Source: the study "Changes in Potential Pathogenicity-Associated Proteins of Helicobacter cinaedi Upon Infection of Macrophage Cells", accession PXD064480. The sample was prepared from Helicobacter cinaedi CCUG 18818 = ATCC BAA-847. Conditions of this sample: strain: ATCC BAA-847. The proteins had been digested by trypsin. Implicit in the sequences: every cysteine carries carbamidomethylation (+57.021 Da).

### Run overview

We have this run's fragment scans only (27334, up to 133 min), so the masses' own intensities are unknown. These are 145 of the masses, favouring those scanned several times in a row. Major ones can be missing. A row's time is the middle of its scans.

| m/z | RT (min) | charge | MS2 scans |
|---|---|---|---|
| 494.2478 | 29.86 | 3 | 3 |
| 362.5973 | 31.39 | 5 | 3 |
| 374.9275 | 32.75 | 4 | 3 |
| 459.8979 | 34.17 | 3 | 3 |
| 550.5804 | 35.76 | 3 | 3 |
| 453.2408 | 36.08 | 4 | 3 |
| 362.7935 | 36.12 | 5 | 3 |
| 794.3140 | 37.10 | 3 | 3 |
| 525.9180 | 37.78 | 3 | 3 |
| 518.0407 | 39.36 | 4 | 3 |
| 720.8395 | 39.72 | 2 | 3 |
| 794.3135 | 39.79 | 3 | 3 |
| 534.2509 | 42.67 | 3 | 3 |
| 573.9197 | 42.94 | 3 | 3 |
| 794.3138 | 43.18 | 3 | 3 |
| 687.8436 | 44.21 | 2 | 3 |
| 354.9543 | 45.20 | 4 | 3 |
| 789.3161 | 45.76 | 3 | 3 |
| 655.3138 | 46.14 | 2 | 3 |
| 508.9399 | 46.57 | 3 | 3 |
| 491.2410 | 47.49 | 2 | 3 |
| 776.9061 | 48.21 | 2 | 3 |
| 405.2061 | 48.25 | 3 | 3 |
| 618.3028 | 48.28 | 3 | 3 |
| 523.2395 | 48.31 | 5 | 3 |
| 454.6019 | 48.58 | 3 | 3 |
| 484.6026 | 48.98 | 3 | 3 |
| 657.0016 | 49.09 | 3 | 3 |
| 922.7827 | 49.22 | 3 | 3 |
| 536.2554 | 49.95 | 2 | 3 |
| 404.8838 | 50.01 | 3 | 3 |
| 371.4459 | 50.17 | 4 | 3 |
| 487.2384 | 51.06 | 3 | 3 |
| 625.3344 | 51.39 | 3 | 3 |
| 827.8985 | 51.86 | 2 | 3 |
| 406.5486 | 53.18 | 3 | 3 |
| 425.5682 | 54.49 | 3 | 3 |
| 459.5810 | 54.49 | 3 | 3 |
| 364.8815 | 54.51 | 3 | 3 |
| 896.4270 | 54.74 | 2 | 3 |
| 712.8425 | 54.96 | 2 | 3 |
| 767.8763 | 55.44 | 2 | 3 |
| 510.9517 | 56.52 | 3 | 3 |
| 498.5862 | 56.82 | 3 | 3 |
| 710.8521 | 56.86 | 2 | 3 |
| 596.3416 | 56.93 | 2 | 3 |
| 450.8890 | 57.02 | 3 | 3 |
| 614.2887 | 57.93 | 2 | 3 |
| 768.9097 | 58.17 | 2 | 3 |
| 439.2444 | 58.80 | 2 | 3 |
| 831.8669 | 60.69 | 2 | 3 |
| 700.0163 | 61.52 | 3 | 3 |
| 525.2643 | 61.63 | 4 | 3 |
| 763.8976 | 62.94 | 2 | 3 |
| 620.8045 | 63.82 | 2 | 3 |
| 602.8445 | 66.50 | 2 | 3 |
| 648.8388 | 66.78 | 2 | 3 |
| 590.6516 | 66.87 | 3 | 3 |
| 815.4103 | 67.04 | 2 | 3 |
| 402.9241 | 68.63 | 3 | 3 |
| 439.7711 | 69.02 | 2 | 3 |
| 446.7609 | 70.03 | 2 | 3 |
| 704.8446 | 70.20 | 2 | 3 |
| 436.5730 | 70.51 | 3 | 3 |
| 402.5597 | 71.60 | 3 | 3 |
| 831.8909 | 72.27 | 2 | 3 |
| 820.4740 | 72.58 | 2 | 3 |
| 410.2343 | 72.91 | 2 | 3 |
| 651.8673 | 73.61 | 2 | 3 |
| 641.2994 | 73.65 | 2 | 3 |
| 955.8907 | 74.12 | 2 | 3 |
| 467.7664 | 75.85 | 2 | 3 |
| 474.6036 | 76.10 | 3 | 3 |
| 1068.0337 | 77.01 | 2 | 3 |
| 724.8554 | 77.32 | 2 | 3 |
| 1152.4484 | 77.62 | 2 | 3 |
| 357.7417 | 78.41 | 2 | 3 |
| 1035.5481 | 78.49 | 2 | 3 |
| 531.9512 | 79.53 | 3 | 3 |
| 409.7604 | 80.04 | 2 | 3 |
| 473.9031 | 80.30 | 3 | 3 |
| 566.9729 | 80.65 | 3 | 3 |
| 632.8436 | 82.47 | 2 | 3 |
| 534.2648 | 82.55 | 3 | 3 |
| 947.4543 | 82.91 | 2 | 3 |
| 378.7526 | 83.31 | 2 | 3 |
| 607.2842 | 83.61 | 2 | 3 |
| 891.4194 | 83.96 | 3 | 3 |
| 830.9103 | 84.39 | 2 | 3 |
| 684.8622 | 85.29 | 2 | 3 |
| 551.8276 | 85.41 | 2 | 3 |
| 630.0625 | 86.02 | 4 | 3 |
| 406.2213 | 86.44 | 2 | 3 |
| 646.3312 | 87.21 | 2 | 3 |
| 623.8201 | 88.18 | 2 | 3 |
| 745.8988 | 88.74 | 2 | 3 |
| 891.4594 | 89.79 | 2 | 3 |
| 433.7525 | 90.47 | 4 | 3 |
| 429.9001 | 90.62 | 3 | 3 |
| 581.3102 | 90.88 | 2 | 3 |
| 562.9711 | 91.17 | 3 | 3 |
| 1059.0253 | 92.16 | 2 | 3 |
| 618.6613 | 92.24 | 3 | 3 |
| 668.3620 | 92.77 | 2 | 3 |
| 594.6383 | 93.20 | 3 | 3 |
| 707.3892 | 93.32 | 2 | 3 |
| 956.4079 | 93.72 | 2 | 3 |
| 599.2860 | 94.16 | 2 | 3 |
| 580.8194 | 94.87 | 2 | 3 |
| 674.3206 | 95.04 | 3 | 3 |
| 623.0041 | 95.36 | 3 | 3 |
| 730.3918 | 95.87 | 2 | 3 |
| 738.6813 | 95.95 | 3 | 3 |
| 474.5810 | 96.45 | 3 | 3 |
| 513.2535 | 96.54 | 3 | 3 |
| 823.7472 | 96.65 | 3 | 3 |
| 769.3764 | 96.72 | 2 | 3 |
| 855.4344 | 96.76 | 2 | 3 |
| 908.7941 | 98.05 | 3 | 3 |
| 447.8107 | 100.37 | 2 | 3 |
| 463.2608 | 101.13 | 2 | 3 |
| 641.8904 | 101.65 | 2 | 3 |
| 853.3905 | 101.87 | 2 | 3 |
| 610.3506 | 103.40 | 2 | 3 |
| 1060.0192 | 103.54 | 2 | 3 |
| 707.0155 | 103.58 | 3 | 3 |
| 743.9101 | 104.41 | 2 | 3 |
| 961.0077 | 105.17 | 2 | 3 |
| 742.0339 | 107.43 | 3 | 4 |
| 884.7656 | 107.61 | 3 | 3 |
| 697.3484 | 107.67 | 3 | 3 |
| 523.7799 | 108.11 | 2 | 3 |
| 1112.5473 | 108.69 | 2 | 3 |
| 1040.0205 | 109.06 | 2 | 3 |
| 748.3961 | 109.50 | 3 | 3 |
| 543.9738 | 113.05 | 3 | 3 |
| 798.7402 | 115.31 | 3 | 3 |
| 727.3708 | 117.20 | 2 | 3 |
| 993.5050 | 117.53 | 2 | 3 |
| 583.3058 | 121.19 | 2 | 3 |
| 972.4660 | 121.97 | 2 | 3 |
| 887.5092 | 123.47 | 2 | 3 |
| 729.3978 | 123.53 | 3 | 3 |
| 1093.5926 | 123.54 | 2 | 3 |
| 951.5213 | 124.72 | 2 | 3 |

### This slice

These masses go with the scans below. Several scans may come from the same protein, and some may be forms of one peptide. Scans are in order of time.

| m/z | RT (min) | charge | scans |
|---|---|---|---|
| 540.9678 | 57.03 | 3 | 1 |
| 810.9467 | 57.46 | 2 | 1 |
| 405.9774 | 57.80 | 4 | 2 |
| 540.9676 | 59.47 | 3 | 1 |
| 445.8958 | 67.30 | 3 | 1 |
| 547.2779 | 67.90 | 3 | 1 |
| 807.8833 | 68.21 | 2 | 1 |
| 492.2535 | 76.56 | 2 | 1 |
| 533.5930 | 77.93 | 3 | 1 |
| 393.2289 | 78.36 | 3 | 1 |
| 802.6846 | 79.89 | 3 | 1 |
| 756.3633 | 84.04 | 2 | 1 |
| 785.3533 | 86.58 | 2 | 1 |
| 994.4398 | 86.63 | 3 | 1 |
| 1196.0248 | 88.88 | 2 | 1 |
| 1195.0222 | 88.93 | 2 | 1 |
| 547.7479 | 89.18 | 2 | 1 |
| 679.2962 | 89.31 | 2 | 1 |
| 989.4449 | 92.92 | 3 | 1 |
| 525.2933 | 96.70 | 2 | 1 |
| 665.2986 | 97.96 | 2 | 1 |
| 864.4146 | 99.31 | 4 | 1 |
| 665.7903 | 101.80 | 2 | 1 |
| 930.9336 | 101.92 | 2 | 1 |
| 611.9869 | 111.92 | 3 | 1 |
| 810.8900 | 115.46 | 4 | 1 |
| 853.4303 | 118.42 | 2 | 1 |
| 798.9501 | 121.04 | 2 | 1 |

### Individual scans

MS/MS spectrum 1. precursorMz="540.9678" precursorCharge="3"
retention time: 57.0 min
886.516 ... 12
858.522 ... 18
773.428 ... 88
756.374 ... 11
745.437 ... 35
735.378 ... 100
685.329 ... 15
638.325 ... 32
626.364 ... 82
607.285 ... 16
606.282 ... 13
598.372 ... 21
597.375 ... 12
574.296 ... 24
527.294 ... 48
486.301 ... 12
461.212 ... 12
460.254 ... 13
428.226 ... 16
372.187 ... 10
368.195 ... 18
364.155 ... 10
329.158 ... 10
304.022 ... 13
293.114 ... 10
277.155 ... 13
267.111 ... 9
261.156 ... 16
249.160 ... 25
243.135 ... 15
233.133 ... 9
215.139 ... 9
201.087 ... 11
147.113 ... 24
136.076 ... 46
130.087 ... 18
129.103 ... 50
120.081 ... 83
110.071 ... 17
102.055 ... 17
Interpreted peaks:
147.113	y1
638.325	y5
735.378	y6
368.195	y6²⁺
329.158	b3
428.226	b4
527.294	b5
626.364	b6
773.428	b7
886.516	b8
129.103	y1-H2O
130.087	y1-NH3
598.372	a6
745.437	a7
858.522	a8
267.111	internal HE
461.212	internal PPHE
102.055	immonium E
110.071	immonium H
120.081	immonium F
Hits:
* RGDVVVFIPPHEQK, 99%

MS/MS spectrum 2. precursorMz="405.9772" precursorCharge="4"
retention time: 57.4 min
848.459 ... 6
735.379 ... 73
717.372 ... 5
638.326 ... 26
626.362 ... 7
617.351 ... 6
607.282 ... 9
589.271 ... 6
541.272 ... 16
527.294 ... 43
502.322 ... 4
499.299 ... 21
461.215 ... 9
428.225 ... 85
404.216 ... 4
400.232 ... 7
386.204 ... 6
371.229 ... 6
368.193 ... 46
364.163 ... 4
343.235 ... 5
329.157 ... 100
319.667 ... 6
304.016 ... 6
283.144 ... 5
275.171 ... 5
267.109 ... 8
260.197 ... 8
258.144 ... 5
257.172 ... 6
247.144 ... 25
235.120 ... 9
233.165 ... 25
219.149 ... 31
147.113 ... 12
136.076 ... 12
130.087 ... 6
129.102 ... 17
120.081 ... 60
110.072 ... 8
The same neutral mass as scan 1, in a different charge state and at about the same time. The peaks in common include scan 1's b3, b4, b5, b6, y1, y5, y6 and y6²⁺.
Interpreted peaks:
147.113	y1
275.171	y2
404.216	y3
541.272	y4
638.326	y5
319.667	y5²⁺
735.379	y6
368.193	y6²⁺
848.459	y7
329.157	b3
428.225	b4
527.294	b5
626.362	b6
129.102	y1-H2O
130.087	y1-NH3
258.144	y2-NH3
386.204	y3-H2O
717.372	y6-H2O
400.232	a4
499.299	a5
219.149	internal VF-CO
235.120	internal PH
247.144	internal VF
267.109	internal HE
364.163	internal PHE
461.215	internal PPHE
589.271	internal PPHEQ
110.072	immonium H
120.081	immonium F
Hits:
* RGDVVVFIPPHEQK, 99%

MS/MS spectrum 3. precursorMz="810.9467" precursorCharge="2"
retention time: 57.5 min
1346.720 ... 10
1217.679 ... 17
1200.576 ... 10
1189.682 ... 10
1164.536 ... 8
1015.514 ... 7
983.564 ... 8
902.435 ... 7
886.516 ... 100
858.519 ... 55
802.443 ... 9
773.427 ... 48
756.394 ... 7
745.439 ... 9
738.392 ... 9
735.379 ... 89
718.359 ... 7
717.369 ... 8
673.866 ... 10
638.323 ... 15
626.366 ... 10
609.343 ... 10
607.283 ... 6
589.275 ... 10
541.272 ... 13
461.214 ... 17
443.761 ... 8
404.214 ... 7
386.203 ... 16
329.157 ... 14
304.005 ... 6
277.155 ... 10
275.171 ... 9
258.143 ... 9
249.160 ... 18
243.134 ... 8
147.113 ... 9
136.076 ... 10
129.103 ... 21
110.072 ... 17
The same neutral mass as scan 2, in a different charge state and at about the same time. Recurring here: scan 2's b3, b6, y1, y2, y3, y4, y5 and y6.
Interpreted peaks:
147.113	y1
275.171	y2
404.214	y3
541.272	y4
638.323	y5
735.379	y6
329.157	b3
626.366	b6
773.427	b7
886.516	b8
443.761	b8²⁺
983.564	b9
1217.679	b11
609.343	b11²⁺
1346.720	b12
673.866	b12²⁺
129.103	y1-H2O
258.143	y2-NH3
386.203	y3-H2O
717.369	y6-H2O
745.439	a7
858.519	a8
1189.682	a11
461.214	internal PPHE
589.275	internal PPHEQ
110.072	immonium H
Hits:
* RGDVVVFIPPHEQK, 99%

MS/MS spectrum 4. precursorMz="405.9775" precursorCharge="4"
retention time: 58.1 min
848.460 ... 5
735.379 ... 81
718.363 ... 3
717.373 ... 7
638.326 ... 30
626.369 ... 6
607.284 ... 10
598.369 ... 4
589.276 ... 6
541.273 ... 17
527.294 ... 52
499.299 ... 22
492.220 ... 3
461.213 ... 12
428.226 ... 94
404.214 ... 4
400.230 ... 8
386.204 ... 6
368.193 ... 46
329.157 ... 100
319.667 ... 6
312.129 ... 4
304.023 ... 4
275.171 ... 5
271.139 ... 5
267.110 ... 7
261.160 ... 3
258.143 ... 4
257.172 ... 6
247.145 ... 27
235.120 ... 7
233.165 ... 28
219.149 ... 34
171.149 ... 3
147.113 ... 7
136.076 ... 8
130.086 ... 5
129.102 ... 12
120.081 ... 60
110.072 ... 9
Same neutral mass as scan 1, at another charge. Shared peaks include scan 1's b3, b4, b5, b6, y1, y5, y6 and y6²⁺.
Interpreted peaks:
147.113	y1
275.171	y2
404.214	y3
541.273	y4
271.139	y4²⁺
638.326	y5
319.667	y5²⁺
735.379	y6
368.193	y6²⁺
848.460	y7
329.157	b3
428.226	b4
527.294	b5
626.369	b6
129.102	y1-H2O
130.086	y1-NH3
258.143	y2-NH3
386.204	y3-H2O
717.373	y6-H2O
312.129	b3-NH3
400.230	a4
499.299	a5
598.369	a6
219.149	internal VF-CO
233.165	internal FI-CO
235.120	internal PH
247.145	internal VF
261.160	internal FI
267.110	internal HE
461.213	internal PPHE
492.220	internal PHEQ
589.276	internal PPHEQ
110.072	immonium H
120.081	immonium F
Hits:
* RGDVVVFIPPHEQK, 99%

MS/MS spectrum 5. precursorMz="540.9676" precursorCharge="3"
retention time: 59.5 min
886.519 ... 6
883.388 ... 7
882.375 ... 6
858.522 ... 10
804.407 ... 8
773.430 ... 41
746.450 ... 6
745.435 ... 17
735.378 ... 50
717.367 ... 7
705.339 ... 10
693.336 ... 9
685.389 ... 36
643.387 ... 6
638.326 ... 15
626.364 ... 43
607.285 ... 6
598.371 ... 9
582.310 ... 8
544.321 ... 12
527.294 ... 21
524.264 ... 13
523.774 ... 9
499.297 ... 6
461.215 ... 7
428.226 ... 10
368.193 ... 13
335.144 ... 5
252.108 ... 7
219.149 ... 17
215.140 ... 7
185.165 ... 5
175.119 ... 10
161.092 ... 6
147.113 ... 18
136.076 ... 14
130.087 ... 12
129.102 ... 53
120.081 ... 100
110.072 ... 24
The same neutral mass as scan 4, in a different charge state. Shared peaks include that scan's b4, b5, b6, y1, y5, y6 and y6²⁺.
Interpreted peaks:
147.113	y1
638.326	y5
735.378	y6
368.193	y6²⁺
428.226	b4
527.294	b5
626.364	b6
773.430	b7
886.519	b8
129.102	y1-H2O
130.087	y1-NH3
717.367	y6-H2O
499.297	a5
598.371	a6
745.435	a7
858.522	a8
461.215	internal PPHE
110.072	immonium H
120.081	immonium F
Hits:
* RGDVVVFIPPHEQK, 99%

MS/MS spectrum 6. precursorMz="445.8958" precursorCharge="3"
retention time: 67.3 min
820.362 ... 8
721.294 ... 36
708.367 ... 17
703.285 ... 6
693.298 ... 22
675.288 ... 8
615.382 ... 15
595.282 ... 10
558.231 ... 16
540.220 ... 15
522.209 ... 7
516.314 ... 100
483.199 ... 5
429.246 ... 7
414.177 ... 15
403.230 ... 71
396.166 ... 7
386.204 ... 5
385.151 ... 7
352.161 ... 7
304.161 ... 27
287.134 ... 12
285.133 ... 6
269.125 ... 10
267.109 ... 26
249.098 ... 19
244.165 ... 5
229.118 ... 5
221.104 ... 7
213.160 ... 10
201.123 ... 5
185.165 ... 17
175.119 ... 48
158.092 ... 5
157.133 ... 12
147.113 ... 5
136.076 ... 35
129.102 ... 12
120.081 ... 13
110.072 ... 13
Interpreted peaks:
175.119	y1
304.161	y2
403.230	y3
516.314	y4
615.382	y5
267.109	b2
414.177	b3
558.231	b5
721.294	b6
820.362	b7
158.092	y1-NH3
287.134	y2-NH3
386.204	y3-NH3
249.098	b2-H2O
396.166	b3-H2O
483.199	b4-H2O
540.220	b5-H2O
703.285	b6-H2O
693.298	a6
185.165	internal VL-CO
201.123	internal VE-CO
213.160	internal VL
229.118	internal VE
285.133	internal HF
110.072	immonium H
120.081	immonium F
136.076	immonium Y
Hits:
* EHFSGYVLVER, 99%

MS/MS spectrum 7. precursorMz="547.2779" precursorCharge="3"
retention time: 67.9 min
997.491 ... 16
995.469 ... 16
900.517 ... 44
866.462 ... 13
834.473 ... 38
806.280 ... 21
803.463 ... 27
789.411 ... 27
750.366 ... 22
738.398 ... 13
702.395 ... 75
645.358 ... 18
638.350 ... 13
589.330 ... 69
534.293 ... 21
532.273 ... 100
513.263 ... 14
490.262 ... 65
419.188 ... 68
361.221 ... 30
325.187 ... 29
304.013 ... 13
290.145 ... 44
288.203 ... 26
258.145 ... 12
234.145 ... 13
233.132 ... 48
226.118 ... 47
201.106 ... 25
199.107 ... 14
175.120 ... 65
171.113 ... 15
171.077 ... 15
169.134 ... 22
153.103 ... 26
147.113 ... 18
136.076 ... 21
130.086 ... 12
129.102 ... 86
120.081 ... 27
Interpreted peaks:
175.120	y1
290.145	y2
419.188	y3
532.273	y4
645.358	y5
789.411	y7
258.145	b2
534.293	b4
750.366	b6
995.469	b9
136.076	immonium Y
Hits:
* KEYITDTSGLIEDR, 99%
Apparently also in the isolation window: KVPQVSTPTLVEVSR [z=3] - y3 361.221, y4 490.262, y5 589.330, y7 803.463, y8 900.517

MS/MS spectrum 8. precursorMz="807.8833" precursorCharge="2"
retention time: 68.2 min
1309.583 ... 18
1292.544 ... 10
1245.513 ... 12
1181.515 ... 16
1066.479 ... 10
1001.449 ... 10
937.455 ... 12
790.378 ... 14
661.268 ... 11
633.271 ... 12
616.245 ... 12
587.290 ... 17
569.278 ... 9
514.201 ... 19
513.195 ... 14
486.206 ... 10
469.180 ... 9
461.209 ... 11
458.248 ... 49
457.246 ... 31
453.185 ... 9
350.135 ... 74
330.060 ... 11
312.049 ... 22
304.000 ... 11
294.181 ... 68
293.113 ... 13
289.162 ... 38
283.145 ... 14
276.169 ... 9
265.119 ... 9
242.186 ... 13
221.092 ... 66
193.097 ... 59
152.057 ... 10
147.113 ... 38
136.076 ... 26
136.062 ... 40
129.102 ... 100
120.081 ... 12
Interpreted peaks:
289.162	y2
461.209	y4
1001.449	y8
1245.513	y10
242.186	b2
790.378	y7-CH4SO
937.455	y8-CH4SO
1181.515	y10-CH4SO
1309.583	b11-NH3
120.081	immonium F
Hits:
* IKQDEFFM[Oxidation]VGDNR, 90%

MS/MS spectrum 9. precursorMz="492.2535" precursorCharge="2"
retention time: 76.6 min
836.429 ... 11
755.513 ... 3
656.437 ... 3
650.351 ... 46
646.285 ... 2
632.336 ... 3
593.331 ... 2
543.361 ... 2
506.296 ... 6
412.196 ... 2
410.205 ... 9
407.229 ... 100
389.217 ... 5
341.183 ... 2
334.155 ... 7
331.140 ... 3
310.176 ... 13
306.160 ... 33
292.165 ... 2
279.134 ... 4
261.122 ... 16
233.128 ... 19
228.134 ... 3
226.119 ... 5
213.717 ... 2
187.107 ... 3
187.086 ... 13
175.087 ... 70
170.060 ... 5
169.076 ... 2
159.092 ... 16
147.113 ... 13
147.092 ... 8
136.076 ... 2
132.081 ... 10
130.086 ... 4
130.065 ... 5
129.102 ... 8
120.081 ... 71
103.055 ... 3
Interpreted peaks:
147.113	y1
310.176	y2
407.229	y3
506.296	y4
593.331	y5
650.351	y6
836.429	y7
334.155	b2
129.102	y1-H2O
130.086	y1-NH3
292.165	y2-H2O
389.217	y3-H2O
632.336	y6-H2O
410.205	y7-NH3²⁺
306.160	a2
187.107	internal SV
233.128	internal PY-CO
261.122	internal PY
331.140	internal WGS
341.183	internal GSVP
120.081	immonium F
136.076	immonium Y
159.092	immonium W
Hits:
* FWGSVPYK, 99%

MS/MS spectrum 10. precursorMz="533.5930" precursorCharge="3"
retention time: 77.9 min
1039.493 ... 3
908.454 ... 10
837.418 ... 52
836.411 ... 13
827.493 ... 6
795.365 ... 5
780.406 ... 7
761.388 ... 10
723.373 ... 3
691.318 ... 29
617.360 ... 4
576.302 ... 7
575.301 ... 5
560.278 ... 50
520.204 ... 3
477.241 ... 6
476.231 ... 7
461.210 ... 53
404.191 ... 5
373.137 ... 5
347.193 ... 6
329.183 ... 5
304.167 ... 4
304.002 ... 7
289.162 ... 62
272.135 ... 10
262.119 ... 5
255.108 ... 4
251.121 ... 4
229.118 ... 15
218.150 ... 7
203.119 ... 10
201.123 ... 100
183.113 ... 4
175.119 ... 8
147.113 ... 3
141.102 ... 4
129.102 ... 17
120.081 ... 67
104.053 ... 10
Interpreted peaks:
175.119	y1
289.162	y2
404.191	y3
461.210	y4
560.278	y5
691.318	y6
761.388	b6
908.454	b7
1039.493	b8
272.135	y2-NH3
373.137	internal QDE
520.204	internal QDEF
104.053	immonium M
120.081	immonium F
Hits:
* IKQDEFFMVGDNR, 99%

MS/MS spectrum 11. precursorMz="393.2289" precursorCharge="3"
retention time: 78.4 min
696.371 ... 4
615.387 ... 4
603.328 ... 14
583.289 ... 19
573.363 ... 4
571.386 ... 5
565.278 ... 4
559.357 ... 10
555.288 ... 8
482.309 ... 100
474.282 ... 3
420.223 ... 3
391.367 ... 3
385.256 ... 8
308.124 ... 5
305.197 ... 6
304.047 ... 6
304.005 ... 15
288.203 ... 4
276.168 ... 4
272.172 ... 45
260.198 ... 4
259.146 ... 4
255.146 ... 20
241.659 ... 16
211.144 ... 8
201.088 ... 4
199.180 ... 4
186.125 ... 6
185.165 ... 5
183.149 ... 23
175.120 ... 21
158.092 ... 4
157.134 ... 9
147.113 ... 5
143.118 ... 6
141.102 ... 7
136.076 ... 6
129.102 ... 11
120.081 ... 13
Interpreted peaks:
175.120	y1
272.172	y2
385.256	y3
482.309	y4
241.659	y4²⁺
276.168	b2
583.289	b5
696.371	b6
158.092	y1-NH3
255.146	y2-NH3
259.146	b2-NH3
565.278	b5-H2O
183.149	internal IP-CO
211.144	internal IP
308.124	internal SYG
120.081	immonium F
136.076	immonium Y
Hits:
* KFSYGIPIPR, 99%

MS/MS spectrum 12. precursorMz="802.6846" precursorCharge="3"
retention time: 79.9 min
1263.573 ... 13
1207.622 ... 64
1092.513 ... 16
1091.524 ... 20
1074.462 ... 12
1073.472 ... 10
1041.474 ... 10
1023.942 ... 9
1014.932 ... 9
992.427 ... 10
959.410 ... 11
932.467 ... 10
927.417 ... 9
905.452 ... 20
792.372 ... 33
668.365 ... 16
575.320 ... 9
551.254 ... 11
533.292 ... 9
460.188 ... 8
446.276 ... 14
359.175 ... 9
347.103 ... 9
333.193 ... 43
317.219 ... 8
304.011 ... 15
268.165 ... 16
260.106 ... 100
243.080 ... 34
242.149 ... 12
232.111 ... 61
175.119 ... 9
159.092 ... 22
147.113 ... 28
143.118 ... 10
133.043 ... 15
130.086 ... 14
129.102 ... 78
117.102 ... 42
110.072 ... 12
Interpreted peaks:
147.113	y1
333.193	y2
446.276	y3
575.320	y4
792.372	y6
905.452	y7
1091.524	y9
1263.573	y11
959.410	y18²⁺
1023.942	y19²⁺
1073.472	y20²⁺
260.106	b2
359.175	b3
129.102	y1-H2O
130.086	y1-NH3
927.417	y18-CH4SO²⁺
1014.932	y19-H2O²⁺
1041.474	y20-CH4SO²⁺
232.111	a2
347.103	internal GCE
460.188	internal ELGC
110.072	immonium H
133.043	immonium C(cam)
159.092	immonium W
Hits:
* VCVEGAGHANM[Oxidation]GDGELGCELWK picked at isotope +1, 99%

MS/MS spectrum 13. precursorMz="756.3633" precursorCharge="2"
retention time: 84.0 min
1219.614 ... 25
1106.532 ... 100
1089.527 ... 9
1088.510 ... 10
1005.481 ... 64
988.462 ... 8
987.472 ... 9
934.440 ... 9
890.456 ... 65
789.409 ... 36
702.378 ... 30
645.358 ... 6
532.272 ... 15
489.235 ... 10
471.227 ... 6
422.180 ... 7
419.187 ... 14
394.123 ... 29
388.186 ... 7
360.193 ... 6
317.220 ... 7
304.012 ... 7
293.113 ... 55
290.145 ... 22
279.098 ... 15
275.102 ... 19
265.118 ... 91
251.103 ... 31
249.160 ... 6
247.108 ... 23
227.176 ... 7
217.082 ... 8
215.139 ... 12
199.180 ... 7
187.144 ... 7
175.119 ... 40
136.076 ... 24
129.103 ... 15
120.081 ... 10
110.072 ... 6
Against scan 7, the neutral mass is about 128.10 Da lighter. Shared peaks include that scan's y1, y2, y3, y4, y5 and y7.
Interpreted peaks:
175.119	y1
290.145	y2
419.187	y3
532.272	y4
645.358	y5
702.378	y6
789.409	y7
890.456	y8
1005.481	y9
1106.532	y10
1219.614	y11
293.113	b2
987.472	y9-H2O
988.462	y9-NH3
275.102	b2-H2O
388.186	b3-H2O
489.235	b4-H2O
265.118	a2
187.144	internal IT-CO
199.180	internal LI-CO
215.139	internal IT
217.082	internal TD
227.176	internal LI
136.076	immonium Y
Hits:
* EYITDTSGLIEDR, 99%

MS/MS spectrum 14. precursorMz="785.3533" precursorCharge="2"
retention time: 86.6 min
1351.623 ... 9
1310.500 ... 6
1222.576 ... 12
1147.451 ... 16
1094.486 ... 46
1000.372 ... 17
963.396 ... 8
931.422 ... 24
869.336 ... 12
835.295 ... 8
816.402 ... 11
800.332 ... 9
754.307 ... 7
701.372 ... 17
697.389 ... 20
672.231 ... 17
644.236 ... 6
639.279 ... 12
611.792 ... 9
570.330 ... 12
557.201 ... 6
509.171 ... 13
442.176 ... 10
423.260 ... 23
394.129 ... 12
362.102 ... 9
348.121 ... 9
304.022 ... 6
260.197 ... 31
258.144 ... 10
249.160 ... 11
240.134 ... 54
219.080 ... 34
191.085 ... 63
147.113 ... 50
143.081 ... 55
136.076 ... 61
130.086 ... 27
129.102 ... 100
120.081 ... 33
Interpreted peaks:
147.113	y1
260.197	y2
423.260	y3
570.330	y4
701.372	y5
816.402	y6
931.422	y7
1094.486	y8
1222.576	y9
611.792	y9²⁺
1351.623	y10
219.080	b2
348.121	b3
639.279	b5
754.307	b6
869.336	b7
1000.372	b8
1147.451	b9
1310.500	b10
129.102	y1-H2O
130.086	y1-NH3
191.085	a2
240.134	internal EK-H2O
258.144	internal EK
362.102	internal DDM
442.176	internal MFY
509.171	internal DDMF
120.081	immonium F
136.076	immonium Y
Hits:
* SMEKYDDMFYIK, 99%

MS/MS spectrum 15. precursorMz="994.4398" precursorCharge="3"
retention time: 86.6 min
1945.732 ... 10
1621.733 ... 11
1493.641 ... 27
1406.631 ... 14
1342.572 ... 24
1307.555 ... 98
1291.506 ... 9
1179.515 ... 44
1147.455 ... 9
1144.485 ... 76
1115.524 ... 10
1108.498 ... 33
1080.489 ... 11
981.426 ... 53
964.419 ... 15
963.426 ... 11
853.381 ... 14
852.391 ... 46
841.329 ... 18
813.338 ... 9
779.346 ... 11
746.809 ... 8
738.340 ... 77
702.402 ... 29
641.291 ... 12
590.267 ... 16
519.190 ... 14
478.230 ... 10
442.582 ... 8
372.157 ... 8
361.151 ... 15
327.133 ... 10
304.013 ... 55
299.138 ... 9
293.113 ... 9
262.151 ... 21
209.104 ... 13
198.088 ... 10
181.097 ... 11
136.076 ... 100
Interpreted peaks:
262.151	y2
478.230	y4
641.291	y5
738.340	y6
852.391	y7
981.426	y8
1144.485	y9
1307.555	y10
1406.631	y11
1493.641	y12
1621.733	y13
963.426	y8-H2O
964.419	y8-NH3
372.157	b3-H2O
519.190	b4-H2O
841.329	b7-H2O
1108.498	b10-H2O
1179.515	b11-H2O
590.267	b11-H2O²⁺
1342.572	b12-H2O
779.346	b14-H2O²⁺
293.113	internal YE
299.138	internal YY-CO
327.133	internal YY
136.076	immonium Y
Hits:
* EPYM[Oxidation]GQHPGIAYQSVYYENPYSESR, 90%

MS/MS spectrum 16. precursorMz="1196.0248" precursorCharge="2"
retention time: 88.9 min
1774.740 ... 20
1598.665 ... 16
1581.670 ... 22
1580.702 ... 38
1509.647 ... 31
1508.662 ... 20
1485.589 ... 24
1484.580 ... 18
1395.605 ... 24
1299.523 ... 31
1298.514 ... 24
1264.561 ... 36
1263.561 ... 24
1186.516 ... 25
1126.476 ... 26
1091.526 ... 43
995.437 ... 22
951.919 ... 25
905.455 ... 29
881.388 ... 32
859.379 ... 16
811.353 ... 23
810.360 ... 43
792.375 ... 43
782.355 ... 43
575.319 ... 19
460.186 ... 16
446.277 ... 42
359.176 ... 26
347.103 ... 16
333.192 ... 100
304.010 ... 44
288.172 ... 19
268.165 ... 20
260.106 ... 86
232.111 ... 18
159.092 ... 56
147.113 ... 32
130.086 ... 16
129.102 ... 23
Interpreted peaks:
147.113	y1
333.192	y2
446.277	y3
575.319	y4
792.375	y6
905.455	y7
1091.526	y9
1263.561	y11
1508.662	y13
260.106	b2
359.176	b3
810.360	b8
881.388	b9
995.437	b10
1126.476	b11
1298.514	b13
1484.580	b15
129.102	y1-H2O
130.086	y1-NH3
232.111	a2
1186.516	precursor-NH3²⁺
347.103	internal GCE
460.186	internal ELGC
159.092	immonium W
1264.561	y11 iso1
1299.523	b13 iso1
1485.589	b15 iso1
Hits:
* VCVEGAGHANMGDGELGCELWK picked at isotope +2, 99%

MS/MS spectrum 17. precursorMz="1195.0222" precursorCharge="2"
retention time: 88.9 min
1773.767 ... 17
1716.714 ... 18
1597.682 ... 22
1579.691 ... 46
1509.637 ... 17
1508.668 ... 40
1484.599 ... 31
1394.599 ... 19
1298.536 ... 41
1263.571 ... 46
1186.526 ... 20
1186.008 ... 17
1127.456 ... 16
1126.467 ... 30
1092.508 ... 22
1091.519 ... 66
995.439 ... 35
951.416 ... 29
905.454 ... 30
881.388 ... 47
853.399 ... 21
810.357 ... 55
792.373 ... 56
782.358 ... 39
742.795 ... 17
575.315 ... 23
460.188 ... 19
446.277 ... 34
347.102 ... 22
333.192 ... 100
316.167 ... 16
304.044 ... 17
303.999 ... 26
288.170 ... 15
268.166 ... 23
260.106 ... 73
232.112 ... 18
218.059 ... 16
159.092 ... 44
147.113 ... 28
Interpreted peaks:
147.113	y1
333.192	y2
446.277	y3
575.315	y4
792.373	y6
905.454	y7
1091.519	y9
1263.571	y11
1394.599	y12
1508.668	y13
1579.691	y14
1773.767	y16
951.416	y18²⁺
260.106	b2
810.357	b8
881.388	b9
995.439	b10
1126.467	b11
1298.536	b13
1484.599	b15
742.795	b15²⁺
1597.682	b16
316.167	y2-NH3
232.112	a2
782.358	a8
853.399	a9
1186.008	precursor-H2O²⁺
1186.526	precursor-NH3²⁺
218.059	internal GC
347.102	internal GCE
460.188	internal ELGC
159.092	immonium W
Hits:
* VCVEGAGHANMGDGELGCELWK, 99%

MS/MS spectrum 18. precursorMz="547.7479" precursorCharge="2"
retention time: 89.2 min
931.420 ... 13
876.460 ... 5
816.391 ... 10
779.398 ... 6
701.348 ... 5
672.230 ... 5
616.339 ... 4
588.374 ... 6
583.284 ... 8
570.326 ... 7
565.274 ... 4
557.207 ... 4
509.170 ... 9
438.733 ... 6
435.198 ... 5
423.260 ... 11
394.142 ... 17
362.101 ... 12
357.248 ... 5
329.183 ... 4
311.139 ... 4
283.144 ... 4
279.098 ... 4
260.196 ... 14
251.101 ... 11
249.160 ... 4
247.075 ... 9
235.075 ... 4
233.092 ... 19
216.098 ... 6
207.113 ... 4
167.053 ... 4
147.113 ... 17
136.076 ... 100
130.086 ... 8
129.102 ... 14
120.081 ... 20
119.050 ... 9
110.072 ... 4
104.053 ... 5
Relative to scan 14, the neutral mass is about 475.21 Da lighter. Shared peaks include scan 14's y1, y2, y3, y4, y6 and y7. Moved by the same mass: scan 14's b6 to 279.098 (b2 here), b9 to 672.230 (b5 here).
Interpreted peaks:
147.113	y1
260.196	y2
423.260	y3
570.326	y4
816.391	y6
931.420	y7
279.098	b2
672.230	b5
129.102	y1-H2O
130.086	y1-NH3
251.101	a2
247.075	internal DM
283.144	internal FY-CO
311.139	internal FY
362.101	internal DDM
394.142	internal DMF
509.170	internal DDMF
557.207	internal DMFY
104.053	immonium M
120.081	immonium F
136.076	immonium Y
Hits:
* YDDMFYIK, 99%

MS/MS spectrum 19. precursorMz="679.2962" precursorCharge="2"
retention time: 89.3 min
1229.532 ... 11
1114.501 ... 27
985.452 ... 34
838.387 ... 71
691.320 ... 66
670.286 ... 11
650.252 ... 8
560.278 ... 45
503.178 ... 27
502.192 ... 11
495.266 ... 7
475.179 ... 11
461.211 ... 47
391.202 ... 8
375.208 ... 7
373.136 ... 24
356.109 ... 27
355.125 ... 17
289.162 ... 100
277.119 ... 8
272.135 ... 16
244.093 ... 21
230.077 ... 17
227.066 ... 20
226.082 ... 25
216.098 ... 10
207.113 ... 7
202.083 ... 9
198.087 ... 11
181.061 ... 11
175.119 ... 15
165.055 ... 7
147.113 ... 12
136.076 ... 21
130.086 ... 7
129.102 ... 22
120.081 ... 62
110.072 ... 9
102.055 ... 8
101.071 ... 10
Relative to scan 10, the neutral mass is about 241.18 Da lighter. Shared peaks include that scan's y1, y2, y4, y5 and y6.
Interpreted peaks:
175.119	y1
289.162	y2
461.211	y4
560.278	y5
691.320	y6
838.387	y7
985.452	y8
1114.501	y9
1229.532	y10
244.093	b2
373.136	b3
272.135	y2-NH3
226.082	b2-H2O
227.066	b2-NH3
355.125	b3-H2O
356.109	b3-NH3
502.192	b4-H2O
503.178	b4-NH3
650.252	b5-NH3
101.071	a1
216.098	a2
670.286	precursor-H2O²⁺
202.083	internal DN-CO
230.077	internal DN
277.119	internal EF
102.055	immonium E
120.081	immonium F
Hits:
* QDEFFMVGDNR, 99%

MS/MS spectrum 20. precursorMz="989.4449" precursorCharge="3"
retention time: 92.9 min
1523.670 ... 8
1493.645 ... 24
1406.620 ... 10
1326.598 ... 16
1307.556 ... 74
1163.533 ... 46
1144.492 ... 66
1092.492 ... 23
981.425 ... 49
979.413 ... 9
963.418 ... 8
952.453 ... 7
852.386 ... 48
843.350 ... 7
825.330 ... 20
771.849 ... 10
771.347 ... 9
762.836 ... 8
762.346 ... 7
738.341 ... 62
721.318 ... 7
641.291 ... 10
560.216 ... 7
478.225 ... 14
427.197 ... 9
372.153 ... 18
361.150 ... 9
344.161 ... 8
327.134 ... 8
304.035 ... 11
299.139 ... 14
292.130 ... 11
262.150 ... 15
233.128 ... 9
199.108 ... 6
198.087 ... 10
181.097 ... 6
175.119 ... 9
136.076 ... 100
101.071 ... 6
Interpreted peaks:
175.119	y1
262.150	y2
478.225	y4
641.291	y5
738.341	y6
852.386	y7
981.425	y8
1144.492	y9
1307.556	y10
1406.620	y11
1493.645	y12
843.350	b7
721.318	y6-NH3
963.418	y8-H2O
372.153	b3-H2O
560.216	b5-H2O
825.330	b7-H2O
979.413	b9-H2O
1092.492	b10-H2O
1163.533	b11-H2O
1326.598	b12-H2O
771.347	b14-H2O²⁺
771.849	b14-NH3²⁺
199.108	a2
292.130	internal YQ
299.139	internal YY-CO
327.134	internal YY
101.071	immonium Q
136.076	immonium Y
Hits:
* EPYMGQHPGIAYQSVYYENPYSESR picked at isotope +1, 99%

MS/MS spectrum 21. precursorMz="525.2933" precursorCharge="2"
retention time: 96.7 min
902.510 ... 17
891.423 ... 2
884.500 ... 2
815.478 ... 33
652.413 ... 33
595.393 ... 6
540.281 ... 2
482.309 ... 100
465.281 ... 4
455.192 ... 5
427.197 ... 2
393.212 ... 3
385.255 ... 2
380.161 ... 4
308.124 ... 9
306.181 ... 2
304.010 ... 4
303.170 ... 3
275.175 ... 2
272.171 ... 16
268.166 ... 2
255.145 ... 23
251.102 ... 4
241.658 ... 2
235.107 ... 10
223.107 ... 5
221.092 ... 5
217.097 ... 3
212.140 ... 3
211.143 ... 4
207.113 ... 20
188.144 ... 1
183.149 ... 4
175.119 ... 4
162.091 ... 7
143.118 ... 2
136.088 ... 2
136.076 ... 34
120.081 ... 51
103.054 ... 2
Against scan 11, the neutral mass is about 128.09 Da lighter. Shared peaks include that scan's y1, y2, y3, y4 and y4²⁺. Moved by the same mass: scan 11's b5 to 455.192 (b4 here).
Interpreted peaks:
175.119	y1
272.171	y2
385.255	y3
482.309	y4
241.658	y4²⁺
595.393	y5
652.413	y6
815.478	y7
902.510	y8
235.107	b2
455.192	b4
255.145	y2-NH3
465.281	y4-NH3
884.500	y8-H2O
217.097	b2-H2O
380.161	b3-H2O
207.113	a2
427.197	a4
183.149	internal IP-CO
211.143	internal IP
221.092	internal YG
223.107	internal SY-CO
251.102	internal SY
268.166	internal GIP
308.124	internal SYG
120.081	immonium F
136.076	immonium Y
Hits:
* FSYGIPIPR, 99%

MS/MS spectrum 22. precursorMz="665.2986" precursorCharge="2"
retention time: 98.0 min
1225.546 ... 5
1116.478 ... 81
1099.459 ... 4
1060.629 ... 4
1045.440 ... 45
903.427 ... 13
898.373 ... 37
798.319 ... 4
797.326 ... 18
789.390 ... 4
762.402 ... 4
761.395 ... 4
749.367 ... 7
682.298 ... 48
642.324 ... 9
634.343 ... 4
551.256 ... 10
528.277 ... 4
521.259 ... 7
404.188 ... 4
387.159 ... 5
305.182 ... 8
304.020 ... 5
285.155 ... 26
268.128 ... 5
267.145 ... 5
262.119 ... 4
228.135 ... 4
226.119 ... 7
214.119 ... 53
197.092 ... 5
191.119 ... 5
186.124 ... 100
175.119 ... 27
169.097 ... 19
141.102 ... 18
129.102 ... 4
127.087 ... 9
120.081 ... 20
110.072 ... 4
Interpreted peaks:
175.119	y1
404.188	y3
551.256	y4
682.298	y5
797.326	y6
898.373	y7
1045.440	y8
1116.478	y9
214.119	b2
285.155	b3
387.159	y3-NH3
1099.459	y9-NH3
197.092	b2-NH3
267.145	b3-H2O
268.128	b3-NH3
186.124	a2
262.119	internal FN
120.081	immonium F
Hits:
* NVAFTDMFNDR, 99%

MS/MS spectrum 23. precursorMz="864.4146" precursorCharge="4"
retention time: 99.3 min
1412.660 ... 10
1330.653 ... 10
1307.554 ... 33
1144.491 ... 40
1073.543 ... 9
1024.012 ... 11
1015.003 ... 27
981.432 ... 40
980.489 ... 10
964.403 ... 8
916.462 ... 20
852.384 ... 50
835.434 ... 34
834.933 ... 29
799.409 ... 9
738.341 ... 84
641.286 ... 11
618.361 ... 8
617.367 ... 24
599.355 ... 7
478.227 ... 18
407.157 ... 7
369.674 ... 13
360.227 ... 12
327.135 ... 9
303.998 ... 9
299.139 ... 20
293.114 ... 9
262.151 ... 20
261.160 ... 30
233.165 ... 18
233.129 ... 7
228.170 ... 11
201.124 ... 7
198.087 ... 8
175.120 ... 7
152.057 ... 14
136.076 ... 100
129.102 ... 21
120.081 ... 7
Interpreted peaks:
175.120	y1
262.151	y2
478.227	y4
641.286	y5
738.341	y6
369.674	y6²⁺
852.384	y7
981.432	y8
1144.491	y9
1307.554	y10
261.160	b2
360.227	b3
617.367	b5
1330.653	b11
799.409	b14²⁺
834.933	b15²⁺
916.462	b16²⁺
980.489	b17²⁺
1024.012	b18²⁺
1073.543	b19²⁺
964.403	y8-NH3
599.355	b5-H2O
1015.003	b18-H2O²⁺
233.165	a2
228.170	internal VK
293.114	internal YE
299.139	internal YY-CO
327.135	internal YY
407.157	internal YEN
120.081	immonium F
136.076	immonium Y
835.434	b15²⁺ iso1
Hits:
* LFVKEPYMGQHPGIAYQSVYYENPYSESR picked at isotope +2, 99%

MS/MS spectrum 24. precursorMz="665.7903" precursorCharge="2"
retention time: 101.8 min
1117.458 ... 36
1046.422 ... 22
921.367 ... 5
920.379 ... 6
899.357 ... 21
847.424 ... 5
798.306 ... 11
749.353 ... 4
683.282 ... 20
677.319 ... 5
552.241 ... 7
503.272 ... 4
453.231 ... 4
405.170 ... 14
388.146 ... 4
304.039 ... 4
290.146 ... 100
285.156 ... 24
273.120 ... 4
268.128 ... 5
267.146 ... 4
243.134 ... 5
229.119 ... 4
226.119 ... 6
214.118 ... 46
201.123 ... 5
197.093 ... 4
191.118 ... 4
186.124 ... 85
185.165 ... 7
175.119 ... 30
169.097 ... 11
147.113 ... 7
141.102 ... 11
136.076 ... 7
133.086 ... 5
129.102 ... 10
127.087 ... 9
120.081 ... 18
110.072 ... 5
Relative to scan 22, this peptide measures about 0.98 Da heavier. Shared peaks include that scan's b2, b3 and y1. Moved by the same mass: that scan's y3 to 405.170, y4 to 552.241, y5 to 683.282, y6 to 798.306, y7 to 899.357.
Interpreted peaks:
175.119	y1
290.146	y2
405.170	y3
552.241	y4
683.282	y5
798.306	y6
899.357	y7
1046.422	y8
1117.458	y9
214.118	b2
285.156	b3
273.120	y2-NH3
388.146	y3-NH3
197.093	b2-NH3
267.146	b3-H2O
268.128	b3-NH3
186.124	a2
120.081	immonium F
Hits:
* NVAFTDMFN[Deamidated]DR, 99%

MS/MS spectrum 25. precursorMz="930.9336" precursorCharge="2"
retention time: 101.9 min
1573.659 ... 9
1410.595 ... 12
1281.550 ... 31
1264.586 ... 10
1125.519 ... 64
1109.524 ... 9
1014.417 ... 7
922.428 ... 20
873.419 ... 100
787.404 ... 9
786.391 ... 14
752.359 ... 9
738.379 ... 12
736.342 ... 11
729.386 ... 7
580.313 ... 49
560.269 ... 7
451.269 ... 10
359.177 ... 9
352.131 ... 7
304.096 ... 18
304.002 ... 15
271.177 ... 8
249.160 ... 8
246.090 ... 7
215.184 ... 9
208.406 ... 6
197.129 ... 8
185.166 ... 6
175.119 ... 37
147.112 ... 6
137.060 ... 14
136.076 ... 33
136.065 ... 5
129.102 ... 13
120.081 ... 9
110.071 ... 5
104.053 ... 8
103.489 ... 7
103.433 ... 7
Interpreted peaks:
175.119	y1
451.269	y3
580.313	y4
752.359	y6
1125.519	y9
873.419	y14²⁺
304.096	b3
736.342	b6
1109.524	b9
1281.550	b11
1410.595	b12
1573.659	b13
271.177	y2-NH3
1264.586	y10-NH3
922.428	precursor-NH3²⁺
352.131	internal GMY
104.053	immonium M
120.081	immonium F
136.076	immonium Y
Hits:
* DGMYLRPFEGDEYIR, 99%

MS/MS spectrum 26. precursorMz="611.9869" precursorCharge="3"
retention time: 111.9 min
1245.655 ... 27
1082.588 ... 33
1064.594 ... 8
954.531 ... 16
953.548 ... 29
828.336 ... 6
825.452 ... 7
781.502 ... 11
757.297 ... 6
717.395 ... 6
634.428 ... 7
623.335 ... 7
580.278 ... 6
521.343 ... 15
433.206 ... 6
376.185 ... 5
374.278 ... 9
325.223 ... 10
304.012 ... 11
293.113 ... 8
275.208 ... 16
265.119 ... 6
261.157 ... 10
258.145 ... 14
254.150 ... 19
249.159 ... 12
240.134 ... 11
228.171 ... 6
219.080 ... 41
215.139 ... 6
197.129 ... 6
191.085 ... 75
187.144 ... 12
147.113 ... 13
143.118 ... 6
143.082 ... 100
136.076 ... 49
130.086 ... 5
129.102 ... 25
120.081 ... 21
Interpreted peaks:
147.113	y1
275.208	y2
374.278	y3
521.343	y4
634.428	y5
781.502	y6
953.548	y8
1082.588	y9
1245.655	y10
623.335	y10²⁺
219.080	b2
129.102	y1-H2O
130.086	y1-NH3
191.085	a2
187.144	internal TL-CO
197.129	internal TL-H2O
215.139	internal TL
228.171	internal VK
240.134	internal VGT-H2O
258.145	internal VGT
265.119	internal YE-CO
293.113	internal YE
376.185	internal DFL
433.206	internal GDFL
120.081	immonium F
136.076	immonium Y
Hits:
* SMVGTLYEGDFLFVKK, 99%

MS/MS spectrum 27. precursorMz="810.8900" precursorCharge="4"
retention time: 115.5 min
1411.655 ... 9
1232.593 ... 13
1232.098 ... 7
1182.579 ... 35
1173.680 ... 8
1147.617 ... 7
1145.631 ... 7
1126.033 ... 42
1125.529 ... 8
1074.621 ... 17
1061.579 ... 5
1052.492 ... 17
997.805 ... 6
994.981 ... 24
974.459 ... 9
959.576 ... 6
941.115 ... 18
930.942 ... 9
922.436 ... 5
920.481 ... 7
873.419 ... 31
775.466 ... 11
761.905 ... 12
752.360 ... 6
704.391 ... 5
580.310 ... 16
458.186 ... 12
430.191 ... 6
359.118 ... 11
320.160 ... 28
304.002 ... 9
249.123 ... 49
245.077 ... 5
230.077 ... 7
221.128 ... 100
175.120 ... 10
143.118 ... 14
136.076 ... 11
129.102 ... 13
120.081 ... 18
Interpreted peaks:
175.120	y1
580.310	y4
752.360	y6
1125.529	y9
873.419	y14²⁺
930.942	y15²⁺
994.981	y16²⁺
1052.492	y17²⁺
1126.033	y18²⁺
1182.579	y19²⁺
1232.098	y20²⁺
941.115	y24³⁺
997.805	y26³⁺
249.123	b2
320.160	b3
922.436	y15-NH3²⁺
221.128	a2
230.077	internal GGD
245.077	internal DE
359.118	internal GGDE
120.081	immonium F
136.076	immonium Y
1232.593	y20²⁺ iso1
Hits:
* TFAVGGDEVIFDKDGMYLRPFEGDEYIR picked at isotope +1, 99%

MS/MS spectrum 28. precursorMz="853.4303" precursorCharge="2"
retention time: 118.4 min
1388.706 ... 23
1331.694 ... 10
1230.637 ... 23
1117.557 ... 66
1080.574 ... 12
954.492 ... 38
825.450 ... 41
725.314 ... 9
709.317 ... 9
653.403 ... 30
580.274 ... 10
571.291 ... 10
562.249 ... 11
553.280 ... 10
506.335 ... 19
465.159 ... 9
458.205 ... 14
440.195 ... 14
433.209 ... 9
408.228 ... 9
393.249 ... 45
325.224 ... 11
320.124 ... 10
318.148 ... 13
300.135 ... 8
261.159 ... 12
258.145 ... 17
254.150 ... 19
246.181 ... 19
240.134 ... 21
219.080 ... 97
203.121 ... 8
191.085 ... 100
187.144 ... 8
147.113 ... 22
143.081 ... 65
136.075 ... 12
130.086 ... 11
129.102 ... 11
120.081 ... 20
Against scan 26, the neutral mass is about 128.09 Da lighter. Recurring here: scan 26's b2 and y1. Moved by the same mass: scan 26's y3 to 246.181 (y2 here), y4 to 393.249 (y3 here), y5 to 506.335 (y4 here), y6 to 653.403 (y5 here), y8 to 825.450 (y7 here).
Interpreted peaks:
147.113	y1
246.181	y2
393.249	y3
506.335	y4
653.403	y5
825.450	y7
954.492	y8
1117.557	y9
1230.637	y10
1331.694	y11
1388.706	y12
219.080	b2
318.148	b3
129.102	y1-H2O
130.086	y1-NH3
300.135	b3-H2O
458.205	b5-H2O
571.291	b6-H2O
191.085	a2
240.134	internal VGT-H2O
258.145	internal VGT
261.159	internal FL
320.124	internal GDF
408.228	internal FLF
433.209	internal GDFL
465.159	internal YEGD
120.081	immonium F
136.075	immonium Y
Hits:
* SMVGTLYEGDFLFVK, 99%

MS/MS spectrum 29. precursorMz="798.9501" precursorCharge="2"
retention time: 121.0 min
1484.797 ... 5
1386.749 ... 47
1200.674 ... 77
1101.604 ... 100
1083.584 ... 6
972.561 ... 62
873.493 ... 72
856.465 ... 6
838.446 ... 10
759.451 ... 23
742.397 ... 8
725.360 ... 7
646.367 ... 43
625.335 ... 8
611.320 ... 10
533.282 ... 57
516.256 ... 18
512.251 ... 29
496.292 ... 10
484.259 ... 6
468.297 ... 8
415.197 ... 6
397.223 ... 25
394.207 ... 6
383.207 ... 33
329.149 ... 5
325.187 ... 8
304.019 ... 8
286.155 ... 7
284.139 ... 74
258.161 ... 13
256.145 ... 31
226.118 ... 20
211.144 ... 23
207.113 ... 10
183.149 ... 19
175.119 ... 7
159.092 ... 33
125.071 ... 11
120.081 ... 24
Interpreted peaks:
175.119	y1
533.282	y4
646.367	y5
759.451	y6
873.493	y7
972.561	y8
1101.604	y9
1200.674	y10
1386.749	y11
211.144	b2
397.223	b3
496.292	b4
625.335	b5
838.446	b7
516.256	y4-NH3
856.465	y7-NH3
1083.584	y9-H2O
183.149	a2
468.297	a4
256.145	internal PW-CO
258.161	internal WV-CO
284.139	internal PW
286.155	internal WV
325.187	internal LPN
383.207	internal PWV
415.197	internal WVE
512.251	internal PWVE
611.320	internal PWVEV
725.360	internal PWVEVN
120.081	immonium F
159.092	immonium W
Hits:
* IPWVEVNILPNFR, 99%

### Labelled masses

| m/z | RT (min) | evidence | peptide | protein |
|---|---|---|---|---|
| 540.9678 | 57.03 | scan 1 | RGDVVVFIPPHEQK | lepB |
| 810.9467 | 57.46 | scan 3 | RGDVVVFIPPHEQK | lepB |
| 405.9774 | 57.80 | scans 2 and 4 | RGDVVVFIPPHEQK | lepB |
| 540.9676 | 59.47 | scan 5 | RGDVVVFIPPHEQK | lepB |
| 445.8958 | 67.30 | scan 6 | EHFSGYVLVER | lepB |
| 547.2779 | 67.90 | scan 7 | KEYITDTSGLIEDR | lepB |
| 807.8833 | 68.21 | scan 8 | IKQDEFFM[Oxidation]VGDNR | lepB |
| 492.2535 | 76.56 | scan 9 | FWGSVPYK | lepB |
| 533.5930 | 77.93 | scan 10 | IKQDEFFMVGDNR | lepB |
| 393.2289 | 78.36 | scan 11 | KFSYGIPIPR | lepB |
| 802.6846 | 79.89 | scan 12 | VCVEGAGHANM[Oxidation]GDGELGCELWK picked at isotope +1 | lepB |
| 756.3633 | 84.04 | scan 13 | EYITDTSGLIEDR | lepB |
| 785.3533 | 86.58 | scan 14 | SMEKYDDMFYIK | lepB |
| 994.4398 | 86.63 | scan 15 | EPYM[Oxidation]GQHPGIAYQSVYYENPYSESR | lepB |
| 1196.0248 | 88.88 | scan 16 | VCVEGAGHANMGDGELGCELWK picked at isotope +2 | lepB |
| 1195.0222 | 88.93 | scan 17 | VCVEGAGHANMGDGELGCELWK | lepB |
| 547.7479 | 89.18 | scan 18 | YDDMFYIK | lepB |
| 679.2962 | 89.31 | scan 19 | QDEFFMVGDNR | lepB |
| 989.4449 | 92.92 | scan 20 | EPYMGQHPGIAYQSVYYENPYSESR picked at isotope +1 | lepB |
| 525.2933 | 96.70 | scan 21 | FSYGIPIPR | lepB |
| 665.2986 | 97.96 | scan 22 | NVAFTDMFNDR | lepB |
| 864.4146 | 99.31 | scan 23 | LFVKEPYMGQHPGIAYQSVYYENPYSESR picked at isotope +2 | lepB |
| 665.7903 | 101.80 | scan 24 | NVAFTDMFN[Deamidated]DR | lepB |
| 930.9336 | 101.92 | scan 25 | DGMYLRPFEGDEYIR | lepB |
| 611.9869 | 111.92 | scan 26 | SMVGTLYEGDFLFVKK | lepB |
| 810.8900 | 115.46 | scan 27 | TFAVGGDEVIFDKDGMYLRPFEGDEYIR picked at isotope +1 | lepB |
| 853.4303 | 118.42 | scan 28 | SMVGTLYEGDFLFVK | lepB |
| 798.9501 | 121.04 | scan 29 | IPWVEVNILPNFR | lepB |

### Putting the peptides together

- Scans 1, 2, 3, 4, 5, 6, 7, 8, 9, 10, 11, 12, 13, 14, 15, 16, 17, 18, 19, 20, 21, 22, 23, 24, 25, 26, 27, 28 and 29: 20 peptides of Signal peptidase I (lepB, A0AAI8MLT8). These scans cover residues 39-76, 89-102, 109-147, 151-179, 192-238, 242-266 and 274-281 of its 336 residues.